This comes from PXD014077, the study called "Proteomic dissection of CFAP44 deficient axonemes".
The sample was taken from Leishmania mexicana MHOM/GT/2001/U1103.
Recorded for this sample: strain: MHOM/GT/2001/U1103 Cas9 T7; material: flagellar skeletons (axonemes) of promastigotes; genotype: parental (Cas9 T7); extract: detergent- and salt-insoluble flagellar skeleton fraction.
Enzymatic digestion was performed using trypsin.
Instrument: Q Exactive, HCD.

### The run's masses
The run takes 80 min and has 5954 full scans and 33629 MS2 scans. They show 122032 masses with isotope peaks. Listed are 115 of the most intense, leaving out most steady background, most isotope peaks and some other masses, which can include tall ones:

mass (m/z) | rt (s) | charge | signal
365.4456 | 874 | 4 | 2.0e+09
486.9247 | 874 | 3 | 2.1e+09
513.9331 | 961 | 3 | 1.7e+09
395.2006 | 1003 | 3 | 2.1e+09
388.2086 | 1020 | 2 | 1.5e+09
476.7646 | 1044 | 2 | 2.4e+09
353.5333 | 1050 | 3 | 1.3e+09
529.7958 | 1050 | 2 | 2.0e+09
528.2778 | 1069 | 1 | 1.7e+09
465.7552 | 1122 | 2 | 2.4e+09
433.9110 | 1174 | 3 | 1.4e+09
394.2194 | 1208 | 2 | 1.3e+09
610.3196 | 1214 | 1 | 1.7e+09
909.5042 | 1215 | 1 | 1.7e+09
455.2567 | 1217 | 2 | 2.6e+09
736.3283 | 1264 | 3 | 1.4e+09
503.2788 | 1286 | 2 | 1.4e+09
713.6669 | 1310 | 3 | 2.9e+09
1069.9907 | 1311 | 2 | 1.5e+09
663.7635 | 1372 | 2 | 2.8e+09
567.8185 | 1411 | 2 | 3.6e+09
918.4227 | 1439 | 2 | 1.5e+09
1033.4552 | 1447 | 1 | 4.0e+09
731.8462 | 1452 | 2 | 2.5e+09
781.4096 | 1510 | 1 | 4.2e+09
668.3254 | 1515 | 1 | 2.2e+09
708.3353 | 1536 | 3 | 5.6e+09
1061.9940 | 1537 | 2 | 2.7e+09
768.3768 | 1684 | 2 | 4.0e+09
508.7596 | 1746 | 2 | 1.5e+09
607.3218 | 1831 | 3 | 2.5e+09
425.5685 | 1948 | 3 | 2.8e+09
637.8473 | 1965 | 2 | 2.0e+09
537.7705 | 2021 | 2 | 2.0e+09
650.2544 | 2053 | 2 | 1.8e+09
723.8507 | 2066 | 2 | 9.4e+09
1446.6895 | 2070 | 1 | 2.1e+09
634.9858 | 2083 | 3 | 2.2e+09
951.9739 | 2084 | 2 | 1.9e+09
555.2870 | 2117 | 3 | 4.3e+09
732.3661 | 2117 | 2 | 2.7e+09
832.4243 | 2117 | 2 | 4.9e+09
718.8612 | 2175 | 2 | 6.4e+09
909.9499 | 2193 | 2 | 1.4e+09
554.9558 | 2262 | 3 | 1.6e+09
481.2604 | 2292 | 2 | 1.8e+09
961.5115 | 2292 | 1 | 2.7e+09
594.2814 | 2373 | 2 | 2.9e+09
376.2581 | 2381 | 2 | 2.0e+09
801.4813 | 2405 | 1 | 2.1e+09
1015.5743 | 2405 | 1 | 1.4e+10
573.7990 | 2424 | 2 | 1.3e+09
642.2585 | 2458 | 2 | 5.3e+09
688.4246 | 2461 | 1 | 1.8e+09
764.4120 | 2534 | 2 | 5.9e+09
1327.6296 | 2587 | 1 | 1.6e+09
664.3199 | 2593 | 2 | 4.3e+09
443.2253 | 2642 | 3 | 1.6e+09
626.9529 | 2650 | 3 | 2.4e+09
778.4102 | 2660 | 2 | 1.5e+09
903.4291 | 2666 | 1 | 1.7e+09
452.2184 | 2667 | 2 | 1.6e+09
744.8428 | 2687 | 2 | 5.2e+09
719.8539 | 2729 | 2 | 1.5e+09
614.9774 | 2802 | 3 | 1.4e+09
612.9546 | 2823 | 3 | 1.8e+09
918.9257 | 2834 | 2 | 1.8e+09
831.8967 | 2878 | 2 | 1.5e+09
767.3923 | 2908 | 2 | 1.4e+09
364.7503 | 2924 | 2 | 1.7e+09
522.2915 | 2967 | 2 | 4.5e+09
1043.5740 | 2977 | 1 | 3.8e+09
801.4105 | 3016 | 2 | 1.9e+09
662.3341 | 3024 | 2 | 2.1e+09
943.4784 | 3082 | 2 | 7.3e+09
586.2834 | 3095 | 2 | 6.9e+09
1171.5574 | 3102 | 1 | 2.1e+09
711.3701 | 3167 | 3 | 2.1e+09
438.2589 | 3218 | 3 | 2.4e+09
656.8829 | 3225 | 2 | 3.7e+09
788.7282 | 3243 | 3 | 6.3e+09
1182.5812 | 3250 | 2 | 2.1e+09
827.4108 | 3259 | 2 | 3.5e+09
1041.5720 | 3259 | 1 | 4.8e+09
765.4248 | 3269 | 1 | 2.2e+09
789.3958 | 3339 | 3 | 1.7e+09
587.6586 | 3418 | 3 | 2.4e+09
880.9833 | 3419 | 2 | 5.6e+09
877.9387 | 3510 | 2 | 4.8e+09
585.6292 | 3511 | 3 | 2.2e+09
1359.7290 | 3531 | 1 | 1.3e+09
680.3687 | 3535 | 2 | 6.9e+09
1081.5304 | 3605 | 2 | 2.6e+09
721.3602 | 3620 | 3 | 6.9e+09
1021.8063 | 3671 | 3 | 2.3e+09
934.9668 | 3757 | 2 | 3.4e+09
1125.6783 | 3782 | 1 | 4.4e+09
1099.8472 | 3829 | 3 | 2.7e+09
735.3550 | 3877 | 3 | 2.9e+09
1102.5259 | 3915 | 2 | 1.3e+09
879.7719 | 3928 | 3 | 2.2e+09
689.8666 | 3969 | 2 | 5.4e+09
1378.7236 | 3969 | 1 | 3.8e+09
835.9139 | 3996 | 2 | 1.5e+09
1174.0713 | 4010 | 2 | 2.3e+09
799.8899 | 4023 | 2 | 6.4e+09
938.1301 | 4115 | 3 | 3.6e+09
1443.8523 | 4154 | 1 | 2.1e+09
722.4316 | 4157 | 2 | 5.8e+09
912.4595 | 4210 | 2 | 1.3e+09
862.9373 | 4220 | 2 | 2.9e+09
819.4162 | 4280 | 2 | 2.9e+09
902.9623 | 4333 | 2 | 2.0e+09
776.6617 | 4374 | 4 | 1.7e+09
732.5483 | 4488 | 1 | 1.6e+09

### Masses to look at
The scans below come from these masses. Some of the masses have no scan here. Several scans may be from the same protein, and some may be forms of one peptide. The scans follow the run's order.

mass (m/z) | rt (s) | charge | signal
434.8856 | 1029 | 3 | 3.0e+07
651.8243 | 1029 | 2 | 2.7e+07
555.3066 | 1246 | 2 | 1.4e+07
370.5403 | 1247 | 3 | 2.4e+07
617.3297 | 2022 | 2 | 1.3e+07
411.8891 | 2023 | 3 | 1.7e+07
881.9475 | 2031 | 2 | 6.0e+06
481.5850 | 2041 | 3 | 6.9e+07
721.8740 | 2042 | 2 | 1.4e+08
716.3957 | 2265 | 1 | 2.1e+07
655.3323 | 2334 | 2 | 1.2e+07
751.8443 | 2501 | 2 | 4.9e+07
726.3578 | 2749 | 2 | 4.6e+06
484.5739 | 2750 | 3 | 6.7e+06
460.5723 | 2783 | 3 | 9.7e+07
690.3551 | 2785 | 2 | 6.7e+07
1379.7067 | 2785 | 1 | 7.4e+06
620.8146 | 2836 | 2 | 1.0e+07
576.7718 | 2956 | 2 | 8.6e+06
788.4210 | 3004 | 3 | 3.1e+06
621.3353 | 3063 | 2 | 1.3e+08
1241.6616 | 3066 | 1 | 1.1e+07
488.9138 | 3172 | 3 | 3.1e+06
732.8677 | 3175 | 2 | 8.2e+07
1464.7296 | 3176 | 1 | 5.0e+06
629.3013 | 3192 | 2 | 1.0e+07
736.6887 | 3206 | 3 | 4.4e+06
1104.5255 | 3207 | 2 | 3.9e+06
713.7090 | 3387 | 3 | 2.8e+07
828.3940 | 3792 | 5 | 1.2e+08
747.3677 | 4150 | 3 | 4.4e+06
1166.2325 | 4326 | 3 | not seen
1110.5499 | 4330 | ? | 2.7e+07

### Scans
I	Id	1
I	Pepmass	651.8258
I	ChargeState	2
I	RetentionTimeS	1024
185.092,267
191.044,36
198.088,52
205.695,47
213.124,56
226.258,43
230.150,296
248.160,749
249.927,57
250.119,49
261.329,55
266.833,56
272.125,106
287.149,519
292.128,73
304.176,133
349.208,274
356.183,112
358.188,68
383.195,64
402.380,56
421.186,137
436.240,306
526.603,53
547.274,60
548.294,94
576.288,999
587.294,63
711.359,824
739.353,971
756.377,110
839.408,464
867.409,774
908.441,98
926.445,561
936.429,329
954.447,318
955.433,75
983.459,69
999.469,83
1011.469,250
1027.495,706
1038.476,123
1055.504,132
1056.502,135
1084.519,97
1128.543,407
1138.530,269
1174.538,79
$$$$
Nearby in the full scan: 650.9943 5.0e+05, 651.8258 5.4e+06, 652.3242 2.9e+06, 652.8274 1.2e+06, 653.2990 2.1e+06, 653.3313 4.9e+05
Possible peptides:
* FRASNYQSTTK, 99%
Peak assignments: 230.150 is y2-H2O, 248.160 is y2, 287.149 is b2-NH3, 292.128 is int YQ, 304.176 is b2, 349.208 is y3, 358.188 is b3-NH3, 436.240 is y4, 547.274 is y5-NH3, 548.294 is a5, 576.288 is b5, 711.359 is a6, 739.353 is b6, 867.409 is b7, 926.445 is a8, 936.429 is b8-H2O, 954.447 is b8, 999.469 is y9, 1138.530 is b10-H2O

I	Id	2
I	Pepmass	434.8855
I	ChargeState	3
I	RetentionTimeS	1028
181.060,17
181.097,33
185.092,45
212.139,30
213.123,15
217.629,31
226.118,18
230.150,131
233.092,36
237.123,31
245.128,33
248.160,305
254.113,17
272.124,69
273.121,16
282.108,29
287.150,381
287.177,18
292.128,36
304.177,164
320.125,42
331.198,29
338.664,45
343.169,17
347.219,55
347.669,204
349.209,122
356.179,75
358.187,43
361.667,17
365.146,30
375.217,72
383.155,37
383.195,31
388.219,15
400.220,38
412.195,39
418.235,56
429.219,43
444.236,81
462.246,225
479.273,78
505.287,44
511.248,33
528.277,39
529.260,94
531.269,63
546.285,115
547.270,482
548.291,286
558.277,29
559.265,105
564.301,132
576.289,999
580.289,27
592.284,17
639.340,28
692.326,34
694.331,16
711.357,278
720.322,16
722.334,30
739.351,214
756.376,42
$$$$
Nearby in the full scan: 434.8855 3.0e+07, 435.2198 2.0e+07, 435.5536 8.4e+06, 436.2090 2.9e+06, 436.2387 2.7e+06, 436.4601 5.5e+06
The same neutral mass as scan 1, at another charge and at about the same time. The peaks in common include that scan's b2, b5, b6, y2 and y3.
Possible peptides:
* FRASNYQSTTK, 99%
Peak assignments: 230.150 is y2-H2O, 248.160 is y2, 273.121 is int ASN, 287.150 is b2-NH3, 292.128 is int YQ, 304.177 is b2, 331.198 is y3-H2O, 347.219 is a3, 349.209 is y3, 358.187 is b3-NH3, 361.667 is b6-NH3^2, 365.146 is int SNY, 375.217 is b3, 429.219 is int RASN, 444.236 is b4-H2O, 462.246 is b4, 546.285 is y5-H2O, 547.270 is y5-NH3, 548.291 is a5, 558.277 is b5-H2O, 559.265 is b5-NH3, 564.301 is y5, 576.289 is b5, 711.357 is a6, 739.351 is b6

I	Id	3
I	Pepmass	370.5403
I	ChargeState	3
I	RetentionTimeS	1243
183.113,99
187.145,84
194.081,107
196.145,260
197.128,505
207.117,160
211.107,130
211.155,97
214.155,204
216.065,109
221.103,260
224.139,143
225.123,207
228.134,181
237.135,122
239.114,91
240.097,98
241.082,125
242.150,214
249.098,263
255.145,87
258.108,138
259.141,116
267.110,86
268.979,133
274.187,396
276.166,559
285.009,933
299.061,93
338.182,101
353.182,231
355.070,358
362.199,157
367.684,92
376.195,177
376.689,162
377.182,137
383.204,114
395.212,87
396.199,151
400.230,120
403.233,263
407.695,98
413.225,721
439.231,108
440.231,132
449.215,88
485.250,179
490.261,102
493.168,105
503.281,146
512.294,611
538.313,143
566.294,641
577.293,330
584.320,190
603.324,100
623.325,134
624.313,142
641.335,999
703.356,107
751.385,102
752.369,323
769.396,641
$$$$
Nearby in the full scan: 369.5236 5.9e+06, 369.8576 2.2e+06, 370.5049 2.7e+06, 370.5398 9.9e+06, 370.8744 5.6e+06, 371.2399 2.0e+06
Possible peptides:
* VQLQEVHTR, 99%
Peak assignments: 207.117 is y3^2, 211.107 is b2-NH3, 228.134 is b2, 259.141 is y2-NH3, 276.166 is y2, 338.182 is int VHT, 376.195 is y6-H2O^2, 376.689 is y6-NH3^2, 395.212 is y3-H2O, 396.199 is y3-NH3, 413.225 is y3, 512.294 is y4, 623.325 is y5-H2O, 624.313 is y5-NH3, 641.335 is y5, 751.385 is y6-H2O, 752.369 is y6-NH3, 769.396 is y6

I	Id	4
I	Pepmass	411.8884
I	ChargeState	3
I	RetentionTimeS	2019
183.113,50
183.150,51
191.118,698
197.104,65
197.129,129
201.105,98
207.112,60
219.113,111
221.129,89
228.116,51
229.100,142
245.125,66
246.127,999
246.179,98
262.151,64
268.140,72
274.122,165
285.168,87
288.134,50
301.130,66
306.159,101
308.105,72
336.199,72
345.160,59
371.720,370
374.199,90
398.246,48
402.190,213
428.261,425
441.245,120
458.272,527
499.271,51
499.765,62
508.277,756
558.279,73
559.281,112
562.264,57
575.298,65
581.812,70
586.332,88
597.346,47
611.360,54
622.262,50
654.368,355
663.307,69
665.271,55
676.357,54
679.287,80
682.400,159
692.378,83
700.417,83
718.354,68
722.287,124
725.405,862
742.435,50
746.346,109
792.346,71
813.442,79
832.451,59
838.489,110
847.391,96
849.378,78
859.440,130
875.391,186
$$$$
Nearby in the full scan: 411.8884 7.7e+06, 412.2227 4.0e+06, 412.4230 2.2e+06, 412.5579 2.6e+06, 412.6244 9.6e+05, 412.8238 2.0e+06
Possible peptides:
* AFC[+57.0215]IAGRPVSR, 99%
Peak assignments: 191.118 is a2, 197.129 is int PV, 219.113 is b2, 221.129 is y4-NH3^2, 245.125 is y2-NH3, 246.127 is int C[+57.0215]I-CO, 262.151 is y2, 274.122 is int C[+57.0215]I, 285.168 is int AGR, 308.105 is int FC[+57.0215], 336.199 is y6^2, 345.160 is int C[+57.0215]IA, 371.720 is y7^2, 428.261 is y8^2, 441.245 is y4-NH3, 458.272 is y4, 499.271 is y9-H2O^2, 499.765 is y9-NH3^2, 508.277 is y9^2, 581.812 is y10^2, 597.346 is y5-NH3, 654.368 is y6-NH3, 725.405 is y7-NH3, 742.435 is y7, 838.489 is y8-NH3

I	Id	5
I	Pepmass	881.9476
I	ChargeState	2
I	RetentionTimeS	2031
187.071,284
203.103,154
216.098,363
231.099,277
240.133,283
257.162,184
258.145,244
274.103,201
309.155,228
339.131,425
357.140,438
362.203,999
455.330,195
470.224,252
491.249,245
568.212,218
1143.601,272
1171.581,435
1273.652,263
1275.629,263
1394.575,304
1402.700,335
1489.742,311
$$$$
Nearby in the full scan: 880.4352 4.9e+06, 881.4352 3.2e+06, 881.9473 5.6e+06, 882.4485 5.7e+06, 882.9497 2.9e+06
Possible peptides:
* GESTIIDRDALTESQK, 90%
Peak assignments: 187.071 is b2, 203.103 is int TE-CO, 216.098 is int SQ, 231.099 is int TE, 257.162 is y2-H2O, 258.145 is y2-NH3, 274.103 is b3, 357.140 is b4-H2O, 362.203 is y3, 470.224 is b5-H2O, 491.249 is y4, 1143.601 is a11, 1171.581 is b11, 1275.629 is y11

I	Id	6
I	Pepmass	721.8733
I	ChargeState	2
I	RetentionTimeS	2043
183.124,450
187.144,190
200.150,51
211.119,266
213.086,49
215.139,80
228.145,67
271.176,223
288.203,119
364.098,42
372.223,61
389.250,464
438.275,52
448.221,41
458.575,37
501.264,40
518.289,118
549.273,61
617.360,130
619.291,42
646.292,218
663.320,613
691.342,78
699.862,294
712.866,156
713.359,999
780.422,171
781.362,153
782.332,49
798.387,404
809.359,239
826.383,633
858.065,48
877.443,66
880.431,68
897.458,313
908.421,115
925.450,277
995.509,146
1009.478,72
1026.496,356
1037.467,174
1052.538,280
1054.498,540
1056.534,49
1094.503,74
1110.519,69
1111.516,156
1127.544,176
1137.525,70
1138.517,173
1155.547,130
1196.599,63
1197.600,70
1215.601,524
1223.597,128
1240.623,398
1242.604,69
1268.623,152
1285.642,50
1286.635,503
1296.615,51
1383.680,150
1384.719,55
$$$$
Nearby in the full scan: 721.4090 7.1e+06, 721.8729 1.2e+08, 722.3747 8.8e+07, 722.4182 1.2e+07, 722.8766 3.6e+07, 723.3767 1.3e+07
Possible peptides:
* RAYGTNYVETLR, 99%
Peak assignments: 187.144 is int TL-CO, 200.150 is a2, 211.119 is b2-NH3, 215.139 is int TL, 228.145 is b2, 271.176 is y2-NH3, 288.203 is y2, 372.223 is y3-NH3, 389.250 is y3, 501.264 is y4-NH3, 518.289 is y4, 549.273 is b5, 617.360 is y5, 646.292 is b6-NH3, 663.320 is b6, 712.866 is prec-H2O^2, 713.359 is prec-NH3^2, 780.422 is y6, 798.387 is a7, 809.359 is b7-NH3, 826.383 is b7, 877.443 is y7-NH3, 897.458 is a8, 908.421 is b8-NH3, 925.450 is b8, 995.509 is y8, 1026.496 is a9, 1037.467 is b9-NH3, 1052.538 is y9, 1054.498 is b9, 1127.544 is a10, 1137.525 is b10-H2O, 1138.517 is b10-NH3, 1155.547 is b10, 1215.601 is y10, 1240.623 is a11, 1268.623 is b11, 1286.635 is y11

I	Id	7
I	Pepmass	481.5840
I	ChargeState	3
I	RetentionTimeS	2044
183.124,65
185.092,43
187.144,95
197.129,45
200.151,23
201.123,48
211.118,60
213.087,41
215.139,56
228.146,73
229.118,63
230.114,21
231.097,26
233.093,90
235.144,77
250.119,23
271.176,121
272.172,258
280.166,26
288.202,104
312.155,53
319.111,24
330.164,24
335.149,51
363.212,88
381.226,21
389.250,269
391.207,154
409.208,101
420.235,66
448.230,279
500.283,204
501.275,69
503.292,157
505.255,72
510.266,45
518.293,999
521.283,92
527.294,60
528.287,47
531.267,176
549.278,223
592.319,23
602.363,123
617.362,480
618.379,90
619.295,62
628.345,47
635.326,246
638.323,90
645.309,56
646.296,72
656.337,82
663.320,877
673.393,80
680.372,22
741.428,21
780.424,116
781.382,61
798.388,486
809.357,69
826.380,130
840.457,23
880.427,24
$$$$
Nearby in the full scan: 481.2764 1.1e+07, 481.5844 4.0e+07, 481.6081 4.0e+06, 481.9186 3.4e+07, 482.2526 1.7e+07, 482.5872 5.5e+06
Same neutral mass as scan 6, in a different charge state and at about the same time. The peaks in common include that scan's b5, b6, b7, y2, y3, y4, y5 and y6.
Possible peptides:
* RAYGTNYVETLR, 99%
Peak assignments: 187.144 is int TL-CO, 197.129 is int TL-H2O, 200.151 is a2, 201.123 is int VE-CO, 211.118 is b2-NH3, 213.087 is int ET-H2O, 215.139 is int TL, 228.146 is b2, 229.118 is int VE, 231.097 is int ET, 271.176 is y2-NH3, 288.202 is y2, 312.155 is int VET-H2O, 330.164 is int VET, 363.212 is a3, 389.250 is y3, 391.207 is b3, 420.235 is a4, 448.230 is b4, 500.283 is y4-H2O, 518.293 is y4, 521.283 is a5, 531.267 is b5-H2O, 549.278 is b5, 617.362 is y5, 635.326 is a6, 645.309 is b6-H2O, 646.296 is b6-NH3, 663.320 is b6, 780.424 is y6, 798.388 is a7, 809.357 is b7-NH3, 826.380 is b7
Apparently also in the isolation window: ELREQLAVTQVR (3+, m/z 481.28): 503.292 is y4, 602.363 is y5, 656.337 is b5, 673.393 is y6, 840.457 is b7

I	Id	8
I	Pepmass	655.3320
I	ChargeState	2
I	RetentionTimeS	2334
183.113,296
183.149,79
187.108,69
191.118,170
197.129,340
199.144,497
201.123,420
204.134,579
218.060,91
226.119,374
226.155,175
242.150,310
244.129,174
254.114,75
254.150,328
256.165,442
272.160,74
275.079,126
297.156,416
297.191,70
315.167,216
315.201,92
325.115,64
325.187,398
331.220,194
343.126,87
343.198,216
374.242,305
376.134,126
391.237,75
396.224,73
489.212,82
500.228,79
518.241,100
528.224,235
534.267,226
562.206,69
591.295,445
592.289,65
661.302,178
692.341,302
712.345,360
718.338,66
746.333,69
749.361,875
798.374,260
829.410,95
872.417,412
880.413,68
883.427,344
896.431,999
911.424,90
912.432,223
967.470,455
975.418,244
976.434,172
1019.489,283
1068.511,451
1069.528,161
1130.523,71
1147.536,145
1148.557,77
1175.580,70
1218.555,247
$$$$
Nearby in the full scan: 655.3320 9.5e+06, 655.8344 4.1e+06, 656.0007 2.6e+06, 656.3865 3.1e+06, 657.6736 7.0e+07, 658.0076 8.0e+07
Possible peptides:
* AAVTAFGTGC[+57.0215]GIGK, 99%
Peak assignments: 187.108 is y2-NH3, 204.134 is y2, 242.150 is b3, 254.150 is int AVT-H2O, 272.160 is int AVT, 275.079 is int GC[+57.0215]G, 315.201 is a4, 325.187 is b4-H2O, 343.198 is b4, 374.242 is y4, 396.224 is b5-H2O, 534.267 is y5, 591.295 is y6, 692.341 is y7, 749.361 is y8, 896.431 is y9, 967.470 is y10, 1068.511 is y11

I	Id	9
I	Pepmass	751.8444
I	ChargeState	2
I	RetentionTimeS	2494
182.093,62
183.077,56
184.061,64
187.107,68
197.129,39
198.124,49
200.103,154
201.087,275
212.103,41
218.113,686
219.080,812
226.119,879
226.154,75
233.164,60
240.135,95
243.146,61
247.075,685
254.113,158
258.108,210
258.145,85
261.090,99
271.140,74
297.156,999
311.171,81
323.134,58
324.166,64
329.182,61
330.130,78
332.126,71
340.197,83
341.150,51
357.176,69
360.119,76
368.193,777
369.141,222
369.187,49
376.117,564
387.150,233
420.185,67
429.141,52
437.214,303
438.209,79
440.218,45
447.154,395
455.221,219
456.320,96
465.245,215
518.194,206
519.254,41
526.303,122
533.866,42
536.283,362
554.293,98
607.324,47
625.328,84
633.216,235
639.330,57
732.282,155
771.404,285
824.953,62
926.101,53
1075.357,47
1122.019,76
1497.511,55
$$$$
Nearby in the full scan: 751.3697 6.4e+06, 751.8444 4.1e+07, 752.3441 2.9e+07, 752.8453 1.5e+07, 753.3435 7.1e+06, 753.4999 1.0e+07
Possible peptides:
* DMEAADVPQAASVAQ, 99%
Peak assignments: 200.103 is y2-H2O, 201.087 is y2-NH3, 218.113 is y2, 219.080 is a2, 240.135 is int ASV-H2O, 247.075 is b2, 258.108 is int AAD, 258.145 is int ASV, 271.140 is int QAA, 297.156 is int PQA, 329.182 is int AASV, 332.126 is int MEA, 357.176 is int AADV, 368.193 is int PQAA, 376.117 is b3, 387.150 is int EAAD, 429.141 is b4-H2O, 447.154 is b4, 455.221 is int PQAAS, 518.194 is b5, 554.293 is int PQAASV, 633.216 is b6, 732.282 is b7, 771.404 is y8

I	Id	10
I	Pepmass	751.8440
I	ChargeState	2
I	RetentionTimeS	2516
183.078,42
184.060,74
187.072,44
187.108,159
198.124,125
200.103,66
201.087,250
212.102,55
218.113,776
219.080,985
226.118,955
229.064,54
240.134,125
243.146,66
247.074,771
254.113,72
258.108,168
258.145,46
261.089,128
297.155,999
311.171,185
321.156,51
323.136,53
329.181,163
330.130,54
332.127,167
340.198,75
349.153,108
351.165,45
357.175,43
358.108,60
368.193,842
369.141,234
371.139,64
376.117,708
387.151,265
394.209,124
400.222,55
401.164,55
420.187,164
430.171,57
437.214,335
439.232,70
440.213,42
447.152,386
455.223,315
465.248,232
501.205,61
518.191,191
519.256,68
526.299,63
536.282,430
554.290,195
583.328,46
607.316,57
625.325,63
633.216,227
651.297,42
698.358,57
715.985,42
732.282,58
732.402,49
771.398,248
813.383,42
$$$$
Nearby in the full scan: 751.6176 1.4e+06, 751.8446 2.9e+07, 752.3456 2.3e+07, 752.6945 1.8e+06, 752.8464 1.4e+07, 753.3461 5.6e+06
The same precursor as scan 9 and at about the same time. Shared peaks include that scan's b2, b3, b4, b5, b6, b7, y2 and y8.
Possible peptides:
* DMEAADVPQAASVAQ, 99%
Peak assignments: 200.103 is y2-H2O, 201.087 is y2-NH3, 218.113 is y2, 219.080 is a2, 229.064 is b2-H2O, 240.134 is int ASV-H2O, 247.074 is b2, 258.108 is int AAD, 258.145 is int ASV, 297.155 is int PQA, 329.181 is int AASV, 332.127 is int MEA, 357.175 is int AADV, 358.108 is b3-H2O, 368.193 is int PQAA, 376.117 is b3, 387.151 is int EAAD, 440.213 is int DVPQ, 447.152 is b4, 455.223 is int PQAAS, 518.191 is b5, 554.290 is int PQAASV, 633.216 is b6, 732.282 is b7, 771.398 is y8

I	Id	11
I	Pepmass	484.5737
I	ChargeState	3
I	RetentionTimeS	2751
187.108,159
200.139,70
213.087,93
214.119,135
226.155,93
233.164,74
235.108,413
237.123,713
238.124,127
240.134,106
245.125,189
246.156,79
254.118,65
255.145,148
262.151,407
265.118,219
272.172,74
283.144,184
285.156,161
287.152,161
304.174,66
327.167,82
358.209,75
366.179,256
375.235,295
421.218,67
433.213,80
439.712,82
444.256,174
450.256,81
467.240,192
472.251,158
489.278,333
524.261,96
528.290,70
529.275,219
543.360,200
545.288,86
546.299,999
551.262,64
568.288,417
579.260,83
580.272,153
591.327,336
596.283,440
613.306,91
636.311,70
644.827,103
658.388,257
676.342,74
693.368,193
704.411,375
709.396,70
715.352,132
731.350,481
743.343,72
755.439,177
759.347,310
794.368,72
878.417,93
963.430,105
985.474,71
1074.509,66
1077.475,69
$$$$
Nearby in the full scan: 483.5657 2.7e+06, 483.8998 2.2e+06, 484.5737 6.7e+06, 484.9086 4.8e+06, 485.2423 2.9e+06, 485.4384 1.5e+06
Possible peptides:
* YFREYFGNLSR, 99%
Peak assignments: 245.125 is y2-NH3, 262.151 is y2, 283.144 is a2, 285.156 is int GNL, 358.209 is y3-NH3, 375.235 is y3, 467.240 is b3, 472.251 is y4-NH3, 489.278 is y4, 528.290 is y5-H2O, 529.275 is y5-NH3, 546.299 is y5, 568.288 is a4, 579.260 is b4-NH3, 596.283 is b4, 636.311 is y10-NH3^2, 644.827 is y10^2, 676.342 is y6-NH3, 693.368 is y6, 731.350 is a5, 759.347 is b5, 963.430 is b7, 985.474 is y8, 1077.475 is b8

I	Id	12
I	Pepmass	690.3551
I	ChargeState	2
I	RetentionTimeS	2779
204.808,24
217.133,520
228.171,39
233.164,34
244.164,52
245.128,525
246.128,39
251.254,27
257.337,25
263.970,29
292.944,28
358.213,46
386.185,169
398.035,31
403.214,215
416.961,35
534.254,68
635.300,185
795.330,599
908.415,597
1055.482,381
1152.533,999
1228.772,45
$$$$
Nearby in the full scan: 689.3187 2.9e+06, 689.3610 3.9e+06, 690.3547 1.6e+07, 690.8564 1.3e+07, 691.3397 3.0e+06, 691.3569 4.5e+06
Possible peptides:
* VKPFIC[+57.0215]TMPMR, 99%
Peak assignments: 217.133 is int PF-CO, 228.171 is b2, 245.128 is int PF, 358.213 is int PFI, 386.185 is y3-NH3, 403.214 is y3, 534.254 is y4, 635.300 is y5, 795.330 is y6, 908.415 is y7, 1055.482 is y8, 1152.533 is y9

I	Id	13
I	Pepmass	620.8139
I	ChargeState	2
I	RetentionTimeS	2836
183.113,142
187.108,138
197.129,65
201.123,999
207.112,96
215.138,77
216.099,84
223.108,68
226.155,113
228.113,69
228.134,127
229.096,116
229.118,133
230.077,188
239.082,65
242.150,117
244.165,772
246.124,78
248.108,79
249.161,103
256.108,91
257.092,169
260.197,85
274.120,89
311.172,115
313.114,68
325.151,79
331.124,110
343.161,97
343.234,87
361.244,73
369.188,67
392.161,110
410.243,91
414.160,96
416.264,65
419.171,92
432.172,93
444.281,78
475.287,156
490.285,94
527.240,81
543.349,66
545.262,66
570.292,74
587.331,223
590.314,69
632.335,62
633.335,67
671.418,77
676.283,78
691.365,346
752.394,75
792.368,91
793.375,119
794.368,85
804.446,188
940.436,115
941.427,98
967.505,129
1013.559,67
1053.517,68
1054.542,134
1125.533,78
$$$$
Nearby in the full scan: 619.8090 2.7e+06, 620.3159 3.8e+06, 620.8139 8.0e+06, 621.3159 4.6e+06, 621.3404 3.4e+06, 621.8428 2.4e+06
Possible peptides:
* WSYITDNTLK, 99%
Peak assignments: 246.124 is a2, 256.108 is b2-H2O, 260.197 is y2, 274.120 is b2, 343.234 is y3-H2O, 361.244 is y3, 419.171 is b3-H2O, 475.287 is y4, 590.314 is y5, 691.365 is y6, 804.446 is y7, 967.505 is y8, 1054.542 is y9
Apparently also in the isolation window: DLNNLQVTVPK (2+, m/z 620.85): 229.118 is b2, 244.165 is y2, 343.161 is b3, 444.281 is y4, 543.349 is y5, 570.292 is b5

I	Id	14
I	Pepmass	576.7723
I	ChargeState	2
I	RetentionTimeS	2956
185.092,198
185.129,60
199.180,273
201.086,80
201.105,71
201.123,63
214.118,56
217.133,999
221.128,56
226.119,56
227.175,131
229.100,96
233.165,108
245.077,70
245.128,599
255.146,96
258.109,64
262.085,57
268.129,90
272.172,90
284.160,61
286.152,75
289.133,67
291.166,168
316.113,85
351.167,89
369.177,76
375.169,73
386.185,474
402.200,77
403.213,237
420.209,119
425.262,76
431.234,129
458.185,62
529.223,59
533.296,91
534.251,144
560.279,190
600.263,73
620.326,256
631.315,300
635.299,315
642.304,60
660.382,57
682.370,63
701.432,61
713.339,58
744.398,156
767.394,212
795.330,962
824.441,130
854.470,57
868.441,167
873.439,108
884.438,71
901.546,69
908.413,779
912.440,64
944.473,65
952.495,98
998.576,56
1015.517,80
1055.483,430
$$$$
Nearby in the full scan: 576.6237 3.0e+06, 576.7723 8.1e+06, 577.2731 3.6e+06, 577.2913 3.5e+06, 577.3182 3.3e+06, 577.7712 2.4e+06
Against scan 12, this peptide measures about 227.17 Da lighter. The peaks in common include scan 12's y3, y4, y5, y6, y7 and y8.
Possible peptides:
* PFIC[+57.0215]TMPMR, 99%
Peak assignments: 201.105 is int MP-CO, 217.133 is a2, 229.100 is int MP, 245.128 is b2, 262.085 is int C[+57.0215]T, 289.133 is y2-NH3, 375.169 is int IC[+57.0215]T, 386.185 is y3-NH3, 403.213 is y3, 534.251 is y4, 635.299 is y5, 795.330 is y6, 908.413 is y7, 1055.483 is y8

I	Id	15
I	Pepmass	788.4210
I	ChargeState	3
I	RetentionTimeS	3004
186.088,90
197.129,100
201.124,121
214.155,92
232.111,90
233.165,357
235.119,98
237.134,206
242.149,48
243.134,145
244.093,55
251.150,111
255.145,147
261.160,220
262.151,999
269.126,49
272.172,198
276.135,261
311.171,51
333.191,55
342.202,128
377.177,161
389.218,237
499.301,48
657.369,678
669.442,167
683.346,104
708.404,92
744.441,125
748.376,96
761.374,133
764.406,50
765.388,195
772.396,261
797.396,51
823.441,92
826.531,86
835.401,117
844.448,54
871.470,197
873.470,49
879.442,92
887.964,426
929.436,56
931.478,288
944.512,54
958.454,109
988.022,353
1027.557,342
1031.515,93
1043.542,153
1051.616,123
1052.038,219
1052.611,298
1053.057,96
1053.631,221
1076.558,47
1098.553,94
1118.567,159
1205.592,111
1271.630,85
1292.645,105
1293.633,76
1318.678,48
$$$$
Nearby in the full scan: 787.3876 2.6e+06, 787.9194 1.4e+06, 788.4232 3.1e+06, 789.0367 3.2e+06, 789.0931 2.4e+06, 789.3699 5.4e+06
Possible peptides:
* LFQLSPHLREDGVVDSAVQPR, 99%
Peak assignments: 201.124 is int LS, 214.155 is int QL-CO, 233.165 is a2, 235.119 is int PH, 242.149 is int QL, 251.150 is int HL, 255.145 is y2-NH3, 261.160 is b2, 272.172 is y2, 276.135 is int FQ, 389.218 is b3, 499.301 is y4, 657.369 is y6, 748.376 is int PHLRED, 772.396 is y7, 823.441 is b7, 871.470 is y8, 879.442 is y16-NH3^2, 887.964 is y16^2, 931.478 is y17^2, 988.022 is y18^2, 1027.557 is y10, 1043.542 is y19-NH3^2, 1271.630 is y12, 1318.678 is b11-H2O

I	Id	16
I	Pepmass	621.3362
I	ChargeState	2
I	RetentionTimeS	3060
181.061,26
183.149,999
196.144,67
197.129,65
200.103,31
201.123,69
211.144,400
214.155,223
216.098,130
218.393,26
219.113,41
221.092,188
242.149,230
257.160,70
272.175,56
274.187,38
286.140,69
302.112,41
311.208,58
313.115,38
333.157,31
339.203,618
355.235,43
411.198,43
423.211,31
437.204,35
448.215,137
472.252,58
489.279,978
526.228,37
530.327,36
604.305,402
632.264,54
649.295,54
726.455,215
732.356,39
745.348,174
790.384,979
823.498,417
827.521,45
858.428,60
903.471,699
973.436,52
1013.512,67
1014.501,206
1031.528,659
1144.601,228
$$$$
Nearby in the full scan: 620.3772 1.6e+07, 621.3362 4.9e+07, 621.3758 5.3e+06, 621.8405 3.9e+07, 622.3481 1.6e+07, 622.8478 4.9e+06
Possible peptides:
* PLQIWDSQVR, 99%
Peak assignments: 183.149 is a2, 211.144 is b2, 214.155 is int LQ-CO, 216.098 is int SQ, 242.149 is int LQ, 257.160 is y2-NH3, 274.187 is y2, 302.112 is int WD, 311.208 is a3, 339.203 is b3, 355.235 is int LQI, 472.252 is y4-NH3, 489.279 is y4, 604.305 is y5, 790.384 is y6, 903.471 is y7, 1013.512 is y8-H2O, 1014.501 is y8-NH3, 1031.528 is y8, 1144.601 is y9

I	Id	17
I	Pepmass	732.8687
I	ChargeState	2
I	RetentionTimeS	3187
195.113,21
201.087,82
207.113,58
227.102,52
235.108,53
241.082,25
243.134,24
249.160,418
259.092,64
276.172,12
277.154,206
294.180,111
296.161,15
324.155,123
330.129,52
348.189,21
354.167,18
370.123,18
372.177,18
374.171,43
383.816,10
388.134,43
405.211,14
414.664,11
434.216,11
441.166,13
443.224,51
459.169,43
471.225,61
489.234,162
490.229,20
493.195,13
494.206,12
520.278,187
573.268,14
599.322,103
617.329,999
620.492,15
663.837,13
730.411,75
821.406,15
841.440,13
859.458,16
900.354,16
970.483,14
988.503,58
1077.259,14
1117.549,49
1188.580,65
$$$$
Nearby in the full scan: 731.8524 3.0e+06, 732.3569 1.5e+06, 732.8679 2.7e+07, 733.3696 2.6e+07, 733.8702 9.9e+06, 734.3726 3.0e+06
Possible peptides:
* LYAEEELPPEFK, 99%
Peak assignments: 195.113 is int PP, 201.087 is int AE, 207.113 is int YA-CO, 227.102 is int PE, 235.108 is int YA, 241.082 is int EE-H2O, 243.134 is int EL, 249.160 is a2, 259.092 is int EE, 276.172 is y2-H2O, 277.154 is b2, 294.180 is y2, 324.155 is int PPE, 330.129 is int AEE, 348.189 is b3, 354.167 is int EEL-H2O, 370.123 is int EEE-H2O, 372.177 is int EEL, 374.171 is int PEF, 388.134 is int EEE, 405.211 is y3-H2O, 459.169 is int AEEE, 471.225 is int PPEF, 493.195 is int YAEE, 520.278 is y4, 599.322 is y5-H2O, 617.329 is y5, 730.411 is y6, 841.440 is y7-H2O, 859.458 is y7, 970.483 is y8-H2O, 988.503 is y8, 1117.549 is y9, 1188.580 is y10

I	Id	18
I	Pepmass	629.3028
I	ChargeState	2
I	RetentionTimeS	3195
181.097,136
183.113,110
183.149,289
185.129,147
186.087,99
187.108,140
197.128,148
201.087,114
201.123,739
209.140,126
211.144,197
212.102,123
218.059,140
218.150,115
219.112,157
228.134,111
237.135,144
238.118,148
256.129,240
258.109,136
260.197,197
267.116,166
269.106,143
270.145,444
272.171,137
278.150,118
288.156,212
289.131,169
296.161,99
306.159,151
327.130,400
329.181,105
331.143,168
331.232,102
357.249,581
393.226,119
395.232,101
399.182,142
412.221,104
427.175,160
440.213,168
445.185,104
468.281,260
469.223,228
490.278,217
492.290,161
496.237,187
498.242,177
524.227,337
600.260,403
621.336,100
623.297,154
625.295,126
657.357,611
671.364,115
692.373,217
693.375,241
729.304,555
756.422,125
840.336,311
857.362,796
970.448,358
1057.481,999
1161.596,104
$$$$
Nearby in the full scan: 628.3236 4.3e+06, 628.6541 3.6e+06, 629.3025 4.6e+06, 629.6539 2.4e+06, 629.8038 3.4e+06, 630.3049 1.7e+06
Possible peptides:
* SLSLQEMYMR, 99%
Peak assignments: 183.113 is b2-H2O, 201.123 is b2, 270.145 is b3-H2O, 288.156 is b3, 289.131 is y2-NH3, 306.159 is y2, 329.181 is int SLQ, 469.223 is y3, 600.260 is y4, 729.304 is y5, 840.336 is y6-NH3, 857.362 is y6, 970.448 is y7, 1057.481 is y8

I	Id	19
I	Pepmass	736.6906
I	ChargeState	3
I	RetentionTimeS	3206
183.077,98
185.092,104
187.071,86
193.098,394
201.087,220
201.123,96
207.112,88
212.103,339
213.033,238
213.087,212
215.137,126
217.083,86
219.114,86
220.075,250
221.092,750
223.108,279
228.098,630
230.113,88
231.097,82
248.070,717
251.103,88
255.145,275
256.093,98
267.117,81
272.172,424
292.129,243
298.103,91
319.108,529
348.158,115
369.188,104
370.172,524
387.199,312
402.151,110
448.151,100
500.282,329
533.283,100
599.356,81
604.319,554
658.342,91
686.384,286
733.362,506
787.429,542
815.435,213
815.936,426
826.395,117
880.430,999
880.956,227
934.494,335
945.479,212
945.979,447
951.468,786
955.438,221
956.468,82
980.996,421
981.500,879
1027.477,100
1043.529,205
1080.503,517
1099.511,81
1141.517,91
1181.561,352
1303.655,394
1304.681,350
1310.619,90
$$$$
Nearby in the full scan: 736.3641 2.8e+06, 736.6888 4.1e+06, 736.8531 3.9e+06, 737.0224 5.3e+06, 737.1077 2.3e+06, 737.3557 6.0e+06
Possible peptides:
* SC[+57.0215]AEMGLRPNSAFTSVLPDR, 90%
* SC[+57.0215]AEMGLRPNSAFTSVLDPR, 5%
Two adjacent residues could be the other way round.
Peak assignments under the best match: 220.075 is a2, 248.070 is b2, 319.108 is b3, 369.188 is y3-H2O, 370.172 is y3-NH3, 387.199 is y3, 448.151 is b4, 500.282 is y4, 599.356 is y5, 686.384 is y6, 787.429 is y7, 815.435 is y15^2, 880.956 is y16^2, 934.494 is y8, 945.479 is y17^2, 945.979 is y17^2 13C, 980.996 is y18^2, 981.500 is y18^2 13C, 1303.655 is y12
Apparently also in the isolation window: YGATEAFEAFNPR (2+, m/z 736.84): 221.092 is b2, 272.172 is y2, 292.129 is b3, 533.283 is y4, 604.319 is y5, 733.362 is y6, 880.430 is y7, 951.468 is y8, 1080.503 is y9, 1181.561 is y10

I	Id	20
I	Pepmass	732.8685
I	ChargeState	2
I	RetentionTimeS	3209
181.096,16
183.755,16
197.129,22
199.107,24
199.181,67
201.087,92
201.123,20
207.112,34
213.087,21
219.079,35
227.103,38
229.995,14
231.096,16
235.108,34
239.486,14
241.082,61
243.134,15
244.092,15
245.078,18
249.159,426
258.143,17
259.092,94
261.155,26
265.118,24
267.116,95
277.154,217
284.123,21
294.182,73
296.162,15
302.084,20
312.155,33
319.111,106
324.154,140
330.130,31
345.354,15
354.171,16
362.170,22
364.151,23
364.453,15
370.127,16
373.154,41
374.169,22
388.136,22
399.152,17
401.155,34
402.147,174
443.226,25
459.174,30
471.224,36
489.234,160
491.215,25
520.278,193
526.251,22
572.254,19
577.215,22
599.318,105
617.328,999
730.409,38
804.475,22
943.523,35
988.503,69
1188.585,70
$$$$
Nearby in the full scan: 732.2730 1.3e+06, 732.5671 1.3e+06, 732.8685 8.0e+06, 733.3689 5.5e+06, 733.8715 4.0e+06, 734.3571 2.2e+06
The same precursor as scan 17 and at about the same time. Recurring here: that scan's b2, y2, y4, y5, y6, y8 and y10.
Possible peptides:
* LYAEEELPPEFK, 99%
Peak assignments: 199.107 is int PE-CO, 201.087 is int AE, 207.112 is int YA-CO, 227.103 is int PE, 231.096 is int EE-CO, 235.108 is int YA, 241.082 is int EE-H2O, 243.134 is int EL, 249.159 is a2, 259.092 is int EE, 277.154 is b2, 294.182 is y2, 324.154 is int PPE, 330.130 is int AEE, 364.151 is int YAE, 370.127 is int EEE-H2O, 374.169 is int PEF, 388.136 is int EEE, 459.174 is int AEEE, 471.224 is int PPEF, 520.278 is y4, 599.318 is y5-H2O, 617.328 is y5, 730.409 is y6, 988.503 is y8, 1188.585 is y10

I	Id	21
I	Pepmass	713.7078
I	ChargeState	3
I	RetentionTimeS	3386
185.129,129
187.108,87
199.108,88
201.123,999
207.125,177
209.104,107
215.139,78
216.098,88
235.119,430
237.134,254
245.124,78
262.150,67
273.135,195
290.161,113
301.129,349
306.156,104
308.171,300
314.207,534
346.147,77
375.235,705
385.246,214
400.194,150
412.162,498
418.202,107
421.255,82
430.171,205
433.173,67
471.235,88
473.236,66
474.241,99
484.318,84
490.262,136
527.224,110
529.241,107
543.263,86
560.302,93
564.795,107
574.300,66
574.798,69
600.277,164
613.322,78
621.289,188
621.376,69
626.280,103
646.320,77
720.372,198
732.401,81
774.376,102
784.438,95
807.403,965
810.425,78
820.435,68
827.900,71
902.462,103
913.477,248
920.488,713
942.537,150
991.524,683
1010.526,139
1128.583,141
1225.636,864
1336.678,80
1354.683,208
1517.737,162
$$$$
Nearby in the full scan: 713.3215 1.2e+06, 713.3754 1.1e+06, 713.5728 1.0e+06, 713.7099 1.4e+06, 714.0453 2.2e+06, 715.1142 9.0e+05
Possible peptides:
* SLLAVHYEPHAISVMDLSR with an M+1 precursor, 99%
Peak assignments: 185.129 is int LA, 187.108 is int SV, 201.123 is b2, 207.125 is int PH-CO, 209.104 is int HA, 235.119 is int PH, 237.134 is int VH, 245.124 is y2-NH3, 262.150 is y2, 273.135 is int HY-CO, 301.129 is int HY, 306.156 is int PHA, 308.171 is int AVH, 314.207 is b3, 375.235 is y3, 385.246 is b4, 412.162 is int HYE-H2O, 421.255 is int LAVH, 430.171 is int HYE, 433.173 is int SVMD, 471.235 is int AVHY, 473.236 is y4-NH3, 484.318 is b5, 490.262 is y4, 527.224 is int HYEP, 529.241 is int VHYE, 564.795 is y10^2, 574.300 is b10^2, 574.798 is b10^2 13C, 613.322 is y11^2, 621.376 is b6, 720.372 is y6, 784.438 is b7, 807.403 is y7, 827.900 is y14^2, 913.477 is b8, 920.488 is y8, 991.524 is y9, 1010.526 is b9, 1128.583 is y10, 1225.636 is y11, 1336.678 is y12-H2O, 1354.683 is y12, 1517.737 is y13

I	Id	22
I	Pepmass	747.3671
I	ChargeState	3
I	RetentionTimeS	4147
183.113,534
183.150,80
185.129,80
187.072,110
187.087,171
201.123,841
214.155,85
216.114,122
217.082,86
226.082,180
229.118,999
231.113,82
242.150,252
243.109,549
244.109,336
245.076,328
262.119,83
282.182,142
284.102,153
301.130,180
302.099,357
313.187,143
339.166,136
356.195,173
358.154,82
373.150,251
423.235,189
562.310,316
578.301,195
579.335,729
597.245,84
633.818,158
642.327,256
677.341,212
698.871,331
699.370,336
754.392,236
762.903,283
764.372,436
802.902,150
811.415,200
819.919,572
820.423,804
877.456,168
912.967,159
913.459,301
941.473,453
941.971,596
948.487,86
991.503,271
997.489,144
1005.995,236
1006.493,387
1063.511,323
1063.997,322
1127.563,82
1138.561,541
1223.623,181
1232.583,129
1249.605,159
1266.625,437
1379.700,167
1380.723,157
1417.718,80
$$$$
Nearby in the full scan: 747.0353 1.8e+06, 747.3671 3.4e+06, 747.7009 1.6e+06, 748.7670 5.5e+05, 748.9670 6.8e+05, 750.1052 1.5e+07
Possible peptides:
* LDEGWNQIQFNLSDFTRR with an M+1 precursor, 95%
Peak assignments: 187.072 is int EG, 201.123 is a2, 214.155 is int QI-CO, 216.114 is int GW-CO, 217.082 is int DE-CO, 229.118 is b2, 242.150 is int QI, 243.109 is int NQ, 244.109 is int GW, 245.076 is int DE, 262.119 is int FN, 301.130 is int WN, 302.099 is int DEG, 339.166 is y5-NH3^2, 356.195 is int NQI, 358.154 is b3, 373.150 is int EGW, 562.310 is y4-NH3, 578.301 is y9^2, 579.335 is y4, 633.818 is y10-NH3^2, 642.327 is y10^2, 677.341 is y5-NH3, 698.871 is y11^2, 699.370 is y11^2 13C, 754.392 is y12-NH3^2, 762.903 is y12^2, 764.372 is y6-NH3, 811.415 is y13-NH3^2, 819.919 is y13^2, 820.423 is y13^2 13C, 877.456 is y7-NH3, 912.967 is y14^2, 941.473 is y15^2, 941.971 is y15^2 13C, 991.503 is y8-NH3, 997.489 is y16-NH3^2, 1005.995 is y16^2, 1006.493 is y16^2 13C, 1063.511 is y17^2, 1138.561 is y9-NH3, 1266.625 is y10-NH3, 1379.700 is y11-NH3

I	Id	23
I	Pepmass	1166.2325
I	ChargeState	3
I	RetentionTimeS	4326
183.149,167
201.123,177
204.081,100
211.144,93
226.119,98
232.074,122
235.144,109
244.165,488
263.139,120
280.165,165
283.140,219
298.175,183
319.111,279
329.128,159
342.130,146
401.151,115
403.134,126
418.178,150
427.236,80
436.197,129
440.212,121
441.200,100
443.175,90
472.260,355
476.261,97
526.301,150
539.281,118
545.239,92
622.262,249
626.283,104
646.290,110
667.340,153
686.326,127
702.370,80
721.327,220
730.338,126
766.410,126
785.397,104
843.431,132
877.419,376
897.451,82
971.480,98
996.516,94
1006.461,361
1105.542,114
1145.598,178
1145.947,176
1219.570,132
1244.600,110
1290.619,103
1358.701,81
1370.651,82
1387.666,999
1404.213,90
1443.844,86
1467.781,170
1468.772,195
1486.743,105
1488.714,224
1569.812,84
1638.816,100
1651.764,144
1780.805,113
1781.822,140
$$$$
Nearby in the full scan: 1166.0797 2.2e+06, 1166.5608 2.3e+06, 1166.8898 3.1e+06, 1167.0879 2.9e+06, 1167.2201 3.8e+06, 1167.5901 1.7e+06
Possible peptides:
* RITDEDIQSSVLEIMGSNVSTC[+57.0215]YIVC[+57.0215]PANPK, 90%
Peak assignments: 244.165 is y2, 526.301 is y5, 686.326 is y6, 730.338 is b6, 785.397 is y7, 843.431 is b7, 971.480 is b8, 1244.600 is b11, 1486.743 is b13

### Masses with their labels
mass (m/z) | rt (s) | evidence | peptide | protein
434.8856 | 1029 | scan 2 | FRASNYQSTTK | CFA20 domain-containing protein (E9AV05)
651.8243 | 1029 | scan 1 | FRASNYQSTTK | CFA20 domain-containing protein (E9AV05)
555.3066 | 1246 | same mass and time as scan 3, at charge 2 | VQLQEVHTR | Leucine-rich domain-containing protein (E9AUH1)
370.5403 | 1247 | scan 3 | VQLQEVHTR | Leucine-rich domain-containing protein (E9AUH1)
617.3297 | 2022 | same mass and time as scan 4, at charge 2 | AFC[+57.0215]IAGRPVSR | Leucine-rich domain-containing protein (E9AUH1)
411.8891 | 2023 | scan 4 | AFC[+57.0215]IAGRPVSR | Leucine-rich domain-containing protein (E9AUH1)
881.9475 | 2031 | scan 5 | GESTIIDRDALTESQK | MICOS complex subunit MIC10 (E9AV41)
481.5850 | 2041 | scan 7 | RAYGTNYVETLR | CFA20 domain-containing protein (E9AV05)
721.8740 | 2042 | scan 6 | RAYGTNYVETLR | CFA20 domain-containing protein (E9AV05)
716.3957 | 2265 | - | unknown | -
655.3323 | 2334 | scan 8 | AAVTAFGTGC[+57.0215]GIGK | MICOS complex subunit MIC10 (E9AV41)
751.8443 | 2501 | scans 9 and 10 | DMEAADVPQAASVAQ | CFA20 domain-containing protein (E9AV05)
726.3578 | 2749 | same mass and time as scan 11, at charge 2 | YFREYFGNLSR | Leucine-rich domain-containing protein (E9AUH1)
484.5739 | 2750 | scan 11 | YFREYFGNLSR | Leucine-rich domain-containing protein (E9AUH1)
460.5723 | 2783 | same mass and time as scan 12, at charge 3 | VKPFIC[+57.0215]TMPMR | CFA20 domain-containing protein (E9AV05)
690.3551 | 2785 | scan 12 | VKPFIC[+57.0215]TMPMR | CFA20 domain-containing protein (E9AV05)
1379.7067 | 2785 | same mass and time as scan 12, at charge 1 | VKPFIC[+57.0215]TMPMR | CFA20 domain-containing protein (E9AV05)
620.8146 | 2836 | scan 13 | WSYITDNTLK | MICOS complex subunit MIC10 (E9AV41)
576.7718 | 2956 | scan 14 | PFIC[+57.0215]TMPMR | CFA20 domain-containing protein (E9AV05)
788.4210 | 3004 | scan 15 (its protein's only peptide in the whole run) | LFQLSPHLREDGVVDSAVQPR | Haloacid dehalogenase-like hydrolase-like protein (E9AZV5) (rests on one peptide)
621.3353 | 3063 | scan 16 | PLQIWDSQVR | CFA20 domain-containing protein (E9AV05)
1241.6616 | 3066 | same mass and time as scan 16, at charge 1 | PLQIWDSQVR | CFA20 domain-containing protein (E9AV05)
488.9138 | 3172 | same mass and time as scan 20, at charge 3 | LYAEEELPPEFK | CFA20 domain-containing protein (E9AV05)
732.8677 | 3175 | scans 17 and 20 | LYAEEELPPEFK | CFA20 domain-containing protein (E9AV05)
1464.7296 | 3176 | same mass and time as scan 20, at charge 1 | LYAEEELPPEFK | CFA20 domain-containing protein (E9AV05)
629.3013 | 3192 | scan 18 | SLSLQEMYMR | Leucine-rich repeat protein (LRRP) (E9AKA1)
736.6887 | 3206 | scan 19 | SC[+57.0215]AEMGLRPNSAFTSVLPDR | Leucine-rich repeat protein (LRRP) (E9AKA1)
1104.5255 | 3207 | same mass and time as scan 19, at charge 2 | SC[+57.0215]AEMGLRPNSAFTSVLPDR | Leucine-rich repeat protein (LRRP) (E9AKA1)
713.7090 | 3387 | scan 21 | SLLAVHYEPHAISVMDLSR with an M+1 precursor | Leucine-rich domain-containing protein (E9AUH1)
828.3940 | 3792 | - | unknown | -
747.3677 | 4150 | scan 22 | LDEGWNQIQFNLSDFTRR with an M+1 precursor | CFA20 domain-containing protein (E9AV05)
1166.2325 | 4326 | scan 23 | RITDEDIQSSVLEIMGSNVSTC[+57.0215]YIVC[+57.0215]PANPK | CFA20 domain-containing protein (E9AV05)
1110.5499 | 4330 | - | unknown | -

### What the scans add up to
- Scans 1, 2, 6, 7, 9, 10, 12, 14, 16, 17, 20, 22 and 23: 9 peptides of CFA20 domain-containing protein (LMXM_21_0380, E9AV05). These scans cover residues 21-30, 36-66, 103-153, 171-182 and 201-215 of its 215 residues.
- Scans 3, 4, 11 and 21: 4 peptides of Leucine-rich domain-containing protein (LMXM_20_0300, E9AUH1). These scans cover residues 54-62, 178-188, 231-249 and 259-269 of its 310 residues.
- Scans 5, 8 and 13: 3 peptides of MICOS complex subunit MIC10 (LMXM_21_0735, E9AV41). These scans cover residues 2-27 and 51-64 of its 94 residues.
- Scans 18 and 19: 2 peptides of Leucine-rich repeat protein (LRRP) (LMXM_04_1200, E9AKA1). These scans cover residues 27-56 of its 187 residues.